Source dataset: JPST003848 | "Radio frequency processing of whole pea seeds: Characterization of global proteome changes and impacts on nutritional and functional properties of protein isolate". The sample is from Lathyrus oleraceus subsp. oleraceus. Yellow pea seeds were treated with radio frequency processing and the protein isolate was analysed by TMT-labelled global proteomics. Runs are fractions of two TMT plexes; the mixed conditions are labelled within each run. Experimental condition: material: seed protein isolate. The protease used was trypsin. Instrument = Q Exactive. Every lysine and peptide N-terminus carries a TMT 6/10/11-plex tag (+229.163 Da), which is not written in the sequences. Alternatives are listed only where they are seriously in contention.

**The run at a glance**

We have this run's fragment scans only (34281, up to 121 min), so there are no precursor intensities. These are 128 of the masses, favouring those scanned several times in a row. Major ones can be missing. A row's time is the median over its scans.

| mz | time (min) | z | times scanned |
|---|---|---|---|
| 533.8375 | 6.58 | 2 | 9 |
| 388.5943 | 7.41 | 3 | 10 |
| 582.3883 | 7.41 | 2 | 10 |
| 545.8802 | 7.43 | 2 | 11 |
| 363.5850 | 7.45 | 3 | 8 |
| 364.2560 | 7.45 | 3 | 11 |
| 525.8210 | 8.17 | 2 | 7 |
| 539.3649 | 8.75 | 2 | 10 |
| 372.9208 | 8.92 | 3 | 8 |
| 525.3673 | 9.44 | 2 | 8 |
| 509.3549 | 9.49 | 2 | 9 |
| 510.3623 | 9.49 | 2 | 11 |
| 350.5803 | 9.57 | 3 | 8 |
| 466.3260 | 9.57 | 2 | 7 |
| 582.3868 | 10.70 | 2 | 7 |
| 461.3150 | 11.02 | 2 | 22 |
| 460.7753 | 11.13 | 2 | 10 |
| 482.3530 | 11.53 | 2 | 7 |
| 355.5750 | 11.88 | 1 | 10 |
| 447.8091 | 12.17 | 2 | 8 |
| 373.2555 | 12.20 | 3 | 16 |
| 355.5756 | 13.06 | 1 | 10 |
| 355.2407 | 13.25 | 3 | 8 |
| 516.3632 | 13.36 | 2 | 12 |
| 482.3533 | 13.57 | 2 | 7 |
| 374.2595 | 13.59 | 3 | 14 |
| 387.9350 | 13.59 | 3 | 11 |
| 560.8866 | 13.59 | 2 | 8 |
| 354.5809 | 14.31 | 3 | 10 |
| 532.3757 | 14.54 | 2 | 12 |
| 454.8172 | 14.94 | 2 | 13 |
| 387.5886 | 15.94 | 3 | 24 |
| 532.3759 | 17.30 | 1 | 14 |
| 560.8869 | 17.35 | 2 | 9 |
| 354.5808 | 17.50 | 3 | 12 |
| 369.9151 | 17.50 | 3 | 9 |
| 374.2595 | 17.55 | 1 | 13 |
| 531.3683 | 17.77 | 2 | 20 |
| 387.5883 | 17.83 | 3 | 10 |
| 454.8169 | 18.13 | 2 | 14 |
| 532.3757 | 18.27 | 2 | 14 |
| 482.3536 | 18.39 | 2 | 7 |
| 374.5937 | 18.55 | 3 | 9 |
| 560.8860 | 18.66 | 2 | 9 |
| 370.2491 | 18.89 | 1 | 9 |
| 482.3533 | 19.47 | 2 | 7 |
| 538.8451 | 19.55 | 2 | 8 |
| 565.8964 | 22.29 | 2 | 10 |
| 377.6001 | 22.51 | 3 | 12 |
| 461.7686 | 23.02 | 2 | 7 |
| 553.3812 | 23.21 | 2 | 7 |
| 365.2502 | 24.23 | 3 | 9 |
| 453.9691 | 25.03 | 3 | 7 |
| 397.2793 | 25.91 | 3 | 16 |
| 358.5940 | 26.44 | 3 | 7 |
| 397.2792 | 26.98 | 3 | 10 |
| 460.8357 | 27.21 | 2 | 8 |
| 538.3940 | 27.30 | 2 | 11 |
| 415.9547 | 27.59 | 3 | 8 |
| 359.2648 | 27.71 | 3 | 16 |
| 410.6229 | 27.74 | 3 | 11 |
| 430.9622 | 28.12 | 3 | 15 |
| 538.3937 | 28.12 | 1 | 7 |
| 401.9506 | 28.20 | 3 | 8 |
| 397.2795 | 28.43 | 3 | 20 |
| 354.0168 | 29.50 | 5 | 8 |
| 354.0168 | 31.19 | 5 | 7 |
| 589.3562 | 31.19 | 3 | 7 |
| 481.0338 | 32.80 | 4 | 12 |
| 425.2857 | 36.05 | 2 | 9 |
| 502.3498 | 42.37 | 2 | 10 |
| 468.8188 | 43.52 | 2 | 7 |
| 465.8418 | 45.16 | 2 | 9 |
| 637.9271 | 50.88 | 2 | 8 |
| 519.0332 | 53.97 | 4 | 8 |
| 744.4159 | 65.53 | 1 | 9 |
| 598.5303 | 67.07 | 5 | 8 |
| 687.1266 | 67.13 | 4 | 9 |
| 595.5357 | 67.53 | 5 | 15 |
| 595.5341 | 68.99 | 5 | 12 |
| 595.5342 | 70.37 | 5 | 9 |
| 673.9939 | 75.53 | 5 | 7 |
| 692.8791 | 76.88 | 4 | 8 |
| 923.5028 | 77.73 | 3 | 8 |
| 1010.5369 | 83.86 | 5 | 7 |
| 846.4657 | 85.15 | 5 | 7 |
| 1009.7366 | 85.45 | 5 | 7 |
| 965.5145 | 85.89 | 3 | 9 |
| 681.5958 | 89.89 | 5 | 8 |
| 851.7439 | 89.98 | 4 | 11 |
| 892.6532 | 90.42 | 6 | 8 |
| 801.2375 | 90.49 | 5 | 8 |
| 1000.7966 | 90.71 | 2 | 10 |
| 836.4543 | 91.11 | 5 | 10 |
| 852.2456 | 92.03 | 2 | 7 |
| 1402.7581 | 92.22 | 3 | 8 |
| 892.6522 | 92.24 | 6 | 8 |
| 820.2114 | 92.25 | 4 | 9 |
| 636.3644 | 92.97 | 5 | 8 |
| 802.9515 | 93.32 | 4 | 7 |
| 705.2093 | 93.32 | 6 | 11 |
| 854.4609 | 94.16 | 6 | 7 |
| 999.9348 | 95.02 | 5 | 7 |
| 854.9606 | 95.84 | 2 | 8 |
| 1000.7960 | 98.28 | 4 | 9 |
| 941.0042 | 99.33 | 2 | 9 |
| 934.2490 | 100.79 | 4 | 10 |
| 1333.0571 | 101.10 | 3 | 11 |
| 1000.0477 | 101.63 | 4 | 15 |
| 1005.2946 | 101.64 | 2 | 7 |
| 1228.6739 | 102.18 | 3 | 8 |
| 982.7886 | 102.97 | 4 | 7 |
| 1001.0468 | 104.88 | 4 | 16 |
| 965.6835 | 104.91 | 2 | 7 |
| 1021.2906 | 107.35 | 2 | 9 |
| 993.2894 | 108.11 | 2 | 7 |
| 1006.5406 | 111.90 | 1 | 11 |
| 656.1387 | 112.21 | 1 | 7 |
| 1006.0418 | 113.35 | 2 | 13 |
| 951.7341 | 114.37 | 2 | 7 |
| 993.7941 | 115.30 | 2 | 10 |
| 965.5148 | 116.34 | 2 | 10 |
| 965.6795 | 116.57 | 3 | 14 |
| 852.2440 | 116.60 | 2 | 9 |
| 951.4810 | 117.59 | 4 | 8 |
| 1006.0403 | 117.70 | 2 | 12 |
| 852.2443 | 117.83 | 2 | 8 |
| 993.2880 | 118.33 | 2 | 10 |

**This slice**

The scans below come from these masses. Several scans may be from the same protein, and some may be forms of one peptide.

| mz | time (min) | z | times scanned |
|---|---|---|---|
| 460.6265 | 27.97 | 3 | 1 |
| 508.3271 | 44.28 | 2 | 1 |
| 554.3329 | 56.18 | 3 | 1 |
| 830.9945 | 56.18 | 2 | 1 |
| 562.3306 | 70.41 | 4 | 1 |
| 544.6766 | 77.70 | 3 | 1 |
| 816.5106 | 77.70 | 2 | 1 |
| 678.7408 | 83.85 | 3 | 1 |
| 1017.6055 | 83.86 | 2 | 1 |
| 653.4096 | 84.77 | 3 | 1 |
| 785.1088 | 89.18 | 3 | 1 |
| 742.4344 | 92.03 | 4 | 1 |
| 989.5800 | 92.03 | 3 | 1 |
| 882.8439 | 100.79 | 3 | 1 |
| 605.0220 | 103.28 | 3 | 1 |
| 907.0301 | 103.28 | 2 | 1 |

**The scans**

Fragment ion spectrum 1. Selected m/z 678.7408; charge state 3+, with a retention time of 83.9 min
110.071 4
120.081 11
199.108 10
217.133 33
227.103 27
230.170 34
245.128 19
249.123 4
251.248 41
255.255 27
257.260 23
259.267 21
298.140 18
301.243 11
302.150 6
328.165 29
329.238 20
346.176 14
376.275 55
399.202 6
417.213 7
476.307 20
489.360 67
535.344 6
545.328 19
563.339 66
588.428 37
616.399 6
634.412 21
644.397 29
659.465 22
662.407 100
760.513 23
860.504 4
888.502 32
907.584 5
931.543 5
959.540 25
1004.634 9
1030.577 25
Matched peaks:
376.28	y1
489.36	y2
588.43	y3
659.47	y4
760.51	y5
907.58	y6
1004.63	y7
329.24	b1
476.31	b2
563.34	b3
662.41	b4
888.50	b6
959.54	b7
1030.58	b8
545.33	b3-H2O
644.40	b4-H2O
301.24	a1
535.34	a3
634.41	a4
860.50	a6
931.54	a7
199.11	PE-CO internal
217.13	PF-CO internal
227.10	PE internal
245.13	PF internal
249.12	FT internal
298.14	PEA internal
328.17	PFT-H2O internal
346.18	PFT internal
417.21	APFT internal
120.08	imm(F)
230.17	tag ion
Match: VFSVPEAAPFTAVLK [confident]
Protein: Ubiquitin-fold modifier 1 (KIW84_022410, A0A9D4YAE4)

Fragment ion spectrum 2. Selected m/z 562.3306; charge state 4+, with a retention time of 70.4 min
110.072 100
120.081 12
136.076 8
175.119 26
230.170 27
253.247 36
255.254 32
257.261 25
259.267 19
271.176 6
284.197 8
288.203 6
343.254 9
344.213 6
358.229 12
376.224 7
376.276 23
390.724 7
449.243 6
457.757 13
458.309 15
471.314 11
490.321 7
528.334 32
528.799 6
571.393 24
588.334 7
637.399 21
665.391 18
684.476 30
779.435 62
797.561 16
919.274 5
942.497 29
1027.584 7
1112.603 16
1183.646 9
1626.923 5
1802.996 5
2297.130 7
Matched peaks:
175.12	y1
288.20	y2
458.31	y4
571.39	y5
684.48	y6
797.56	y7
358.23	b1
471.31	b2
528.33	b3
665.39	b4
779.44	b5
942.50	b6
1112.60	b8
1183.65	b9
271.18	y2-NH3
1027.58	b17-H2O^2
637.40	a4
284.20	LLG internal
110.07	imm(H)
136.08	imm(Y)
230.17	tag ion
Match: QLGHNYIGAEHLLLGLLR [confident]
Protein: a variant or close relative of Chaperone protein ClpC, chloroplastic (P35100)

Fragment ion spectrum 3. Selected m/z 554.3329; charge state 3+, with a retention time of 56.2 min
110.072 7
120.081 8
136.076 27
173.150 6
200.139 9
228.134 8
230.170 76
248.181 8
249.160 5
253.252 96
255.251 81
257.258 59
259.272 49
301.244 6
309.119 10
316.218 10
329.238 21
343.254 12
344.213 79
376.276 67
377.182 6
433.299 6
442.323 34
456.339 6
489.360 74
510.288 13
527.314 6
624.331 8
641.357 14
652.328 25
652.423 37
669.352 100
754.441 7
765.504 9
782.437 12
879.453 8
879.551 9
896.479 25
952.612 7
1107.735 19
Matched peaks:
376.28	y1
489.36	y2
652.42	y3
765.50	y4
879.55	y5
344.21	b1
669.35	b4
782.44	b5
896.48	b6
652.33	b4-NH3
879.45	b6-NH3
316.22	a1
527.31	a3
641.36	a4
754.44	a5
200.14	NL-CO internal
228.13	NL internal
136.08	imm(Y)
230.17	tag ion
Match: NPNNLNLYLK [confident]
Protein: Hsp70-Hsp90 organizing protein 2 (KIW84_025240, A0A9D4YIN8)

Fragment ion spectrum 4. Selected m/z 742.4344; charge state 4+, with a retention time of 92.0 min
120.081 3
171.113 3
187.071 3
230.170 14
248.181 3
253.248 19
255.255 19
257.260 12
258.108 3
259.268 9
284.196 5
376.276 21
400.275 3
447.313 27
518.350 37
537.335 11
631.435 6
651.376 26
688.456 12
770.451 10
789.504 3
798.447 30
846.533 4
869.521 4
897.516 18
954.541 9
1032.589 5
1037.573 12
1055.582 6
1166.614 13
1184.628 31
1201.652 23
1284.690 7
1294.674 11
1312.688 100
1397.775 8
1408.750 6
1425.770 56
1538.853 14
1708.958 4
Matched peaks:
376.28	y1
447.31	y2
518.35	y3
631.44	y4
688.46	y5
789.50	y6
846.53	y7
1032.59	y9
400.28	b2
537.34	b3
651.38	b4
798.45	b5
897.52	b6
954.54	b7
1055.58	b8
1184.63	b9
1312.69	b10
1425.77	b11
1538.85	b12
1708.96	b14
1037.57	b8-H2O
1166.61	b9-H2O
1294.67	b10-H2O
1408.75	b11-NH3
770.45	a5
869.52	a6
1284.69	a10
1397.78	a11
171.11	LG internal
187.07	GE internal
258.11	EQ internal
284.20	LLG internal
120.08	imm(F)
230.17	tag ion
Match: LGHNFVGTEQILLGLIGEGTGIAAK [confident]
Protein: Chaperone protein ClpC, chloroplastic (P35100)

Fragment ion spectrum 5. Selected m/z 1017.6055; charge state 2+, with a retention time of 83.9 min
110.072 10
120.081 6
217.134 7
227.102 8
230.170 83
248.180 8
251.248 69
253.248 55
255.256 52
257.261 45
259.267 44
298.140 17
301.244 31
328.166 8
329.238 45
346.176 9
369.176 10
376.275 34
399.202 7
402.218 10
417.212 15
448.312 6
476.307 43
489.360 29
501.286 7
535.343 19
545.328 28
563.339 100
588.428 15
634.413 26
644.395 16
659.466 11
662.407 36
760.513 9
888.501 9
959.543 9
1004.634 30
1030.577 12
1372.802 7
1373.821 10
Same neutral mass as scan 1, at another charge and at about the same time. The peaks in common include scan 1's b7, b8, y1, y2, y3, y4, y5 and y7.
Matched peaks:
376.28	y1
489.36	y2
588.43	y3
659.47	y4
760.51	y5
1004.63	y7
1372.80	y11
329.24	b1
476.31	b2
563.34	b3
662.41	b4
888.50	b6
959.54	b7
1030.58	b8
545.33	b3-H2O
644.40	b4-H2O
301.24	a1
448.31	a2
535.34	a3
634.41	a4
227.10	PE internal
298.14	PEA internal
328.17	PFT-H2O internal
346.18	PFT internal
369.18	PEAA internal
417.21	APFT internal
120.08	imm(F)
230.17	tag ion
Match: VFSVPEAAPFTAVLK [confident]
Protein: Ubiquitin-fold modifier 1 (KIW84_022410, A0A9D4YAE4)

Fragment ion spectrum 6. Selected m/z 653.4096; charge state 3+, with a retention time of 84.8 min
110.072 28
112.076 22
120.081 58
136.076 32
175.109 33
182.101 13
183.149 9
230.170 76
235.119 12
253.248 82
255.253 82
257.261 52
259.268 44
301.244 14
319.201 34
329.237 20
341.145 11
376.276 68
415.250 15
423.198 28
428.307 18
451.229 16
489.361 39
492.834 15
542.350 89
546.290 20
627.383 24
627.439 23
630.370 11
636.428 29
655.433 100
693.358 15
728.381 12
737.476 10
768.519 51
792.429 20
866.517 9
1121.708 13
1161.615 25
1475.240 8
Matched peaks:
376.28	y1
489.36	y2
636.43	y3
737.48	y4
866.52	y5
329.24	b1
428.31	b2
542.35	b3
655.43	b4
768.52	b5
301.24	a1
627.44	a4
341.15	PNE internal
120.08	imm(F)
230.17	tag ion
Match: VVNLLLPNETFLK [confident]
Protein: LanC-like protein gcl1 (KIW84_052735, A0A9D4WQT3)

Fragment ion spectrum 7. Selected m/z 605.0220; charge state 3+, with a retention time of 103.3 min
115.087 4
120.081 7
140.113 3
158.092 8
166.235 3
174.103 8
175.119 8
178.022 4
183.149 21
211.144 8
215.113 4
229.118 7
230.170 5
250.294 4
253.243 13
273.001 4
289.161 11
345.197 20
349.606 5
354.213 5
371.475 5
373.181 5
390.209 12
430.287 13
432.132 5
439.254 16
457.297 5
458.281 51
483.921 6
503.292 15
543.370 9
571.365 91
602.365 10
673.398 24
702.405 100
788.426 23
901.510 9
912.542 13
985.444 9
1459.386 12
Matched peaks:
175.12	y1
289.16	y3
390.21	y4
503.29	y5
602.37	y6
673.40	y7
788.43	y8
901.51	y9
345.20	b1
458.28	b2
571.37	b3
702.41	b4
912.54	b6
158.09	y1-NH3
215.11	y2-NH3
373.18	y4-NH3
430.29	a2
543.37	a3
183.15	PI-CO internal
211.14	PI internal
229.12	ID internal
439.25	PIID internal
230.17	tag ion
Match: DILMPIIDAVLTGGR [confident]
Protein: LanC-like protein gcl1 (KIW84_052735, A0A9D4WQT3)

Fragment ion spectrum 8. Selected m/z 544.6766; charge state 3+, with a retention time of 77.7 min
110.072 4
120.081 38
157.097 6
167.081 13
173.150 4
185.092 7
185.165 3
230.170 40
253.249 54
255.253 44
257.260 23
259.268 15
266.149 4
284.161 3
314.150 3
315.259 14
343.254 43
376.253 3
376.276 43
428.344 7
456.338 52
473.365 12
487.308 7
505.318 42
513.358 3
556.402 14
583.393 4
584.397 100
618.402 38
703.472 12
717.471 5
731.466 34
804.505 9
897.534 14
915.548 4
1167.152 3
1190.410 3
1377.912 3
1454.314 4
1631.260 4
Matched peaks:
376.28	y1
505.32	y2
618.40	y3
717.47	y4
804.51	y5
343.25	b1
456.34	b2
584.40	b3
731.47	b4
915.55	b6
487.31	y2-H2O
897.53	b6-H2O
315.26	a1
428.34	a2
556.40	a3
703.47	a4
157.10	PS-CO internal
167.08	PS-H2O internal
185.09	PS internal
266.15	PSV-H2O internal
284.16	PSV internal
120.08	imm(F)
230.17	tag ion
Match: LLQFPSVLEK [confident]
Protein: ArsA/GET3 Anion-transporting ATPase-like domain-containing protein (KIW84_045090, A0A9D4XJF3)

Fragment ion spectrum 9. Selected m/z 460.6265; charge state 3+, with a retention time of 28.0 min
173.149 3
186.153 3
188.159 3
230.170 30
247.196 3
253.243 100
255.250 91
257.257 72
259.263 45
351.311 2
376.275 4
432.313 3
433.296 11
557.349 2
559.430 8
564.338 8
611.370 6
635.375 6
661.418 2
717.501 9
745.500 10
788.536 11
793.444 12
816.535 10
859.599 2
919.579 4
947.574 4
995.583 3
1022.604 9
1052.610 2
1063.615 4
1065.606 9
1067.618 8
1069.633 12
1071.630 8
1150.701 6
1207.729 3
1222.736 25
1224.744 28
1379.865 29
Matched peaks:
376.28	y1
433.30	y2
564.34	y3
635.38	y4
793.44	y6
745.50	b3
816.54	b4
947.57	b5
559.43	a1
717.50	a3
788.54	a4
919.58	a5
1379.87	precursor
230.17	tag ion
Match: KGTAMGK [fairly confident]
Protein: Hsp70-Hsp90 organizing protein 2 (KIW84_025240, A0A9D4YIN8)

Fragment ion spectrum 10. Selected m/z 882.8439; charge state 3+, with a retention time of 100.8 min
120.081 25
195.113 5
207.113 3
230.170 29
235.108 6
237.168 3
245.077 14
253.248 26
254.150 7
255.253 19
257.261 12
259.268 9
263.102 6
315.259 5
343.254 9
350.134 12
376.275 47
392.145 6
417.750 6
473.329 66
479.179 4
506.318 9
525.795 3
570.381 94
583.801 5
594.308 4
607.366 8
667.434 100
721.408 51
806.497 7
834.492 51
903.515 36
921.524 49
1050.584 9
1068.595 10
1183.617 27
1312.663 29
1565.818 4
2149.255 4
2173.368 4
Matched peaks:
376.28	y1
473.33	y2
237.17	y2^2
570.38	y3
667.43	y4
343.25	b1
506.32	b2
607.37	b3
721.41	b4
834.49	b5
921.52	b6
1068.60	b7
1183.62	b8
1312.66	b9
903.52	b6-H2O
1050.58	b7-H2O
1565.82	b12-H2O
315.26	a1
806.50	a5
195.11	PP internal
207.11	SF-CO internal
235.11	SF internal
245.08	DE internal
263.10	FD internal
350.13	SFD internal
392.15	FDE internal
479.18	SFDE internal
120.08	imm(F)
230.17	tag ion
Match: LYTNISFDELGTLLGIPPPK [confident]
Protein: COP9 signalosome complex subunit 4 (KIW84_074812, A0A9D4VTR6)

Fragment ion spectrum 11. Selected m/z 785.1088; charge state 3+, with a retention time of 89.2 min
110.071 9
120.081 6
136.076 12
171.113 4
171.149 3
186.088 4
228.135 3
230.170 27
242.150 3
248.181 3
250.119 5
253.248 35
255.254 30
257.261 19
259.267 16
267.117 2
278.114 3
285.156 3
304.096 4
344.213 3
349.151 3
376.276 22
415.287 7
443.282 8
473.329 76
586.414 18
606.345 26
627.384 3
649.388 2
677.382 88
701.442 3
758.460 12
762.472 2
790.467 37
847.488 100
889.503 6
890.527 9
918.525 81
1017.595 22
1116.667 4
Matched peaks:
376.28	y1
473.33	y2
586.41	y3
701.44	y4
758.46	y5
889.50	y6
344.21	b2
443.28	b3
606.35	b4
677.38	b5
790.47	b6
847.49	b7
918.53	b8
1017.60	b9
1116.67	b10
415.29	a3
649.39	a5
762.47	a6
890.53	a8
171.11	LG internal
186.09	AN internal
228.14	GAV internal
242.15	ALG internal
250.12	NY-CO internal
278.11	NY internal
285.16	VAN internal
304.10	MGD internal
349.15	ANY internal
136.08	imm(Y)
230.17	tag ion
Match: GGVYALGAVVANYMGDLPK [confident]
Protein: LanC-like protein gcl1 (KIW84_052735, A0A9D4WQT3)

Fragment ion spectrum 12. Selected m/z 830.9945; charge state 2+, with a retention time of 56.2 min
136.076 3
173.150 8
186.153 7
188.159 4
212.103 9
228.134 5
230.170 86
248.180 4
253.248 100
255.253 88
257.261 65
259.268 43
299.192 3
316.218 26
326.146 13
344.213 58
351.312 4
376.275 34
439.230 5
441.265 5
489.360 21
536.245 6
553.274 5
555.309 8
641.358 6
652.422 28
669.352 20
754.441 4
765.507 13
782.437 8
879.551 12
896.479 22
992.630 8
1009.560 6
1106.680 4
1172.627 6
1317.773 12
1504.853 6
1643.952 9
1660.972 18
The same neutral mass as scan 3, in a different charge state and at about the same time. Shared peaks include that scan's b4, b5, b6, y1, y2, y3, y4 and y5.
Matched peaks:
376.28	y1
489.36	y2
652.42	y3
765.51	y4
879.55	y5
992.63	y6
1106.68	y7
1317.77	y9
344.21	b1
441.27	b2
555.31	b3
669.35	b4
782.44	b5
896.48	b6
1009.56	b7
1172.63	b8
316.22	a1
641.36	a4
754.44	a5
1660.97	precursor
326.15	PNN internal
439.23	PNNL internal
553.27	PNNLN internal
136.08	imm(Y)
230.17	tag ion
Match: NPNNLNLYLK [confident]
Protein: Hsp70-Hsp90 organizing protein 2 (KIW84_025240, A0A9D4YIN8)

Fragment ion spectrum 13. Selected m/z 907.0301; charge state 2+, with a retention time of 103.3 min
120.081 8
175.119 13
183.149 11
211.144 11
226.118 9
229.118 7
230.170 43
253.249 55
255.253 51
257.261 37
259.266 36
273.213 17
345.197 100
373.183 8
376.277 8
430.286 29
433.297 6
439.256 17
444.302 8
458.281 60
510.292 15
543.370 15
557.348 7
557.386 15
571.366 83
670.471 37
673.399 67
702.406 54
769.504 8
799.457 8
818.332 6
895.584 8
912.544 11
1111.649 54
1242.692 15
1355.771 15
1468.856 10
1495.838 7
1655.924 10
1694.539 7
Same neutral mass as scan 7, at another charge and at about the same time. Recurring here: scan 7's b1, b2, b3, b4, b6, y1 and y7.
Matched peaks:
175.12	y1
673.40	y7
1111.65	y11
1242.69	y12
1355.77	y13
1468.86	y14
345.20	b1
458.28	b2
571.37	b3
702.41	b4
799.46	b5
912.54	b6
373.18	y4-NH3
430.29	a2
543.37	a3
183.15	PI-CO internal
211.14	PI internal
229.12	ID internal
439.26	PIID internal
510.29	PIIDA internal
230.17	tag ion
Match: DILMPIIDAVLTGGR [confident]
Protein: LanC-like protein gcl1 (KIW84_052735, A0A9D4WQT3)

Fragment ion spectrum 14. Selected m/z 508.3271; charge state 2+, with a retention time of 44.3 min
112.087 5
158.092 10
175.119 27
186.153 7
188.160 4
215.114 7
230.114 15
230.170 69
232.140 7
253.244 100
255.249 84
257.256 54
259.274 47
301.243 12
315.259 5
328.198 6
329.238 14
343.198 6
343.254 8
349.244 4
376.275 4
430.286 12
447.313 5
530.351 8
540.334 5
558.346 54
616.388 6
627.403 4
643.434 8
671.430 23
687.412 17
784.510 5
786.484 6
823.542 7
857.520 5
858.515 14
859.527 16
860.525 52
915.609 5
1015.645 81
Matched peaks:
175.12	y1
232.14	y2
687.41	y6
329.24	b1
430.29	b2
558.35	b3
671.43	b4
784.51	b5
158.09	y1-NH3
215.11	y2-NH3
328.20	y3-NH3
540.33	b3-H2O
301.24	a1
530.35	a3
643.43	a4
1015.65	precursor
343.20	TQI internal
112.09	imm(R-NH3)
230.17	tag ion
Match: VTQILGR [confident]
Protein: Chaperone protein ClpC, chloroplastic (P35100)

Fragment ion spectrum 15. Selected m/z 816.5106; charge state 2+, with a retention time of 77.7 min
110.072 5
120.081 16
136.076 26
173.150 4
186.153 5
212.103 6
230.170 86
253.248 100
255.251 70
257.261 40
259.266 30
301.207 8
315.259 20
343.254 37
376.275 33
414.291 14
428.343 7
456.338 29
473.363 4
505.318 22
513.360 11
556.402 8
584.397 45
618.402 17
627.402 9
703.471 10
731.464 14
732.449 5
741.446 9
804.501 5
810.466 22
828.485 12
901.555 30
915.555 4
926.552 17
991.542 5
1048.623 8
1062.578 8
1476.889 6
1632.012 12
Same neutral mass as scan 8, in a different charge state and at about the same time. Recurring here: scan 8's b2, b3, b4, b6, y1, y2, y3 and y5.
Matched peaks:
376.28	y1
505.32	y2
618.40	y3
804.50	y5
901.56	y6
1048.62	y7
343.25	b1
456.34	b2
584.40	b3
731.46	b4
915.56	b6
315.26	a1
428.34	a2
556.40	a3
703.47	a4
1632.01	precursor
120.08	imm(F)
230.17	tag ion
Match: LLQFPSVLEK [confident]
Protein: ArsA/GET3 Anion-transporting ATPase-like domain-containing protein (KIW84_045090, A0A9D4XJF3)
Likely interfering peptide: AIVNNSYAYFFPPNIEK (3+), giving b2 414.29, b3 513.36, b4 627.40, y4 732.45, b5 741.45, y6 926.55, b7 991.54, b8 1062.58

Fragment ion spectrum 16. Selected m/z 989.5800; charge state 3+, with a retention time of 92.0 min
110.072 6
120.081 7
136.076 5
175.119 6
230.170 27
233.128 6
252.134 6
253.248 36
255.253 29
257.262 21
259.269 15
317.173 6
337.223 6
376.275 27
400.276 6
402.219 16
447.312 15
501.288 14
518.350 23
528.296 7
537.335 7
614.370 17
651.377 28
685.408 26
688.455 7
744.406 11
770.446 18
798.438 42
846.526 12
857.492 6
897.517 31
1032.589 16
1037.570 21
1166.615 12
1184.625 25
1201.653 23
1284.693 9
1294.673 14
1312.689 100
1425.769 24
The same neutral mass as scan 4, in a different charge state and at about the same time. The peaks in common include scan 4's b10, b11, y1, y2, y3, y5, y7 and y9.
Matched peaks:
376.28	y1
447.31	y2
518.35	y3
688.46	y5
846.53	y7
1032.59	y9
400.28	b2
537.34	b3
651.38	b4
798.44	b5
897.52	b6
528.30	b8^2
1184.63	b9
1312.69	b10
1425.77	b11
1037.57	b8-H2O
1166.62	b9-H2O
1294.67	b10-H2O
770.45	a5
1284.69	a10
110.07	imm(H)
120.08	imm(F)
230.17	tag ion
Match: LGHNFVGTEQILLGLIGEGTGIAAK [confident]
Protein: Chaperone protein ClpC, chloroplastic (P35100)

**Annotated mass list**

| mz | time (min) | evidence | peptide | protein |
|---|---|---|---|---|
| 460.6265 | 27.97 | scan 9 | KGTAMGK | Hsp70-Hsp90 organizing protein 2 (A0A9D4YIN8) |
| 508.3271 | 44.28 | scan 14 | VTQILGR | Chaperone protein ClpC, chloroplastic (P35100) |
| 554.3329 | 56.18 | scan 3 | NPNNLNLYLK | Hsp70-Hsp90 organizing protein 2 (A0A9D4YIN8) |
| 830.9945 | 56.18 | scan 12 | NPNNLNLYLK | Hsp70-Hsp90 organizing protein 2 (A0A9D4YIN8) |
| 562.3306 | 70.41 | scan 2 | QLGHNYIGAEHLLLGLLR | a variant or close relative of Chaperone protein ClpC, chloroplastic (P35100) |
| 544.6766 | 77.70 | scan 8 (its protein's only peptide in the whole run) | LLQFPSVLEK | ArsA/GET3 Anion-transporting ATPase-like domain-containing protein (A0A9D4XJF3) (rests on one peptide) |
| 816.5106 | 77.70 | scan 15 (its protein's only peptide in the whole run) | LLQFPSVLEK | ArsA/GET3 Anion-transporting ATPase-like domain-containing protein (A0A9D4XJF3) (rests on one peptide) |
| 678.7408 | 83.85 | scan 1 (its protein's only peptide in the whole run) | VFSVPEAAPFTAVLK | Ubiquitin-fold modifier 1 (A0A9D4YAE4) (rests on one peptide) |
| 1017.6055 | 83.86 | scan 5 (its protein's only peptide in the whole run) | VFSVPEAAPFTAVLK | Ubiquitin-fold modifier 1 (A0A9D4YAE4) (rests on one peptide) |
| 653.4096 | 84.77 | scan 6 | VVNLLLPNETFLK | LanC-like protein gcl1 (A0A9D4WQT3) |
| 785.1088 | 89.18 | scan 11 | GGVYALGAVVANYMGDLPK | LanC-like protein gcl1 (A0A9D4WQT3) |
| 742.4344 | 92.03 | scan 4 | LGHNFVGTEQILLGLIGEGTGIAAK | Chaperone protein ClpC, chloroplastic (P35100) |
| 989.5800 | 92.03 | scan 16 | LGHNFVGTEQILLGLIGEGTGIAAK | Chaperone protein ClpC, chloroplastic (P35100) |
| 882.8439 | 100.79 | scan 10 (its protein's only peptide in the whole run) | LYTNISFDELGTLLGIPPPK | COP9 signalosome complex subunit 4 (A0A9D4VTR6) (rests on one peptide) |
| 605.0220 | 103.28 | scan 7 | DILMPIIDAVLTGGR | LanC-like protein gcl1 (A0A9D4WQT3) |
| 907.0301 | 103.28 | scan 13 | DILMPIIDAVLTGGR | LanC-like protein gcl1 (A0A9D4WQT3) |

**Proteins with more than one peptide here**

- Scans 2, 4, 14 and 16: 3 peptides of Chaperone protein ClpC, chloroplastic (P35100) or of its close relatives.
- Scans 3, 9 and 12: 2 peptides of Hsp70-Hsp90 organizing protein 2 (KIW84_025240, A0A9D4YIN8). These scans cover residues 170-179 and 333-339 of its 580 residues.
- Scans 6, 7, 11 and 13: 3 peptides of LanC-like protein gcl1 (KIW84_052735, A0A9D4WQT3). These scans cover residues 57-69, 145-163 and 221-235 of its 443 residues.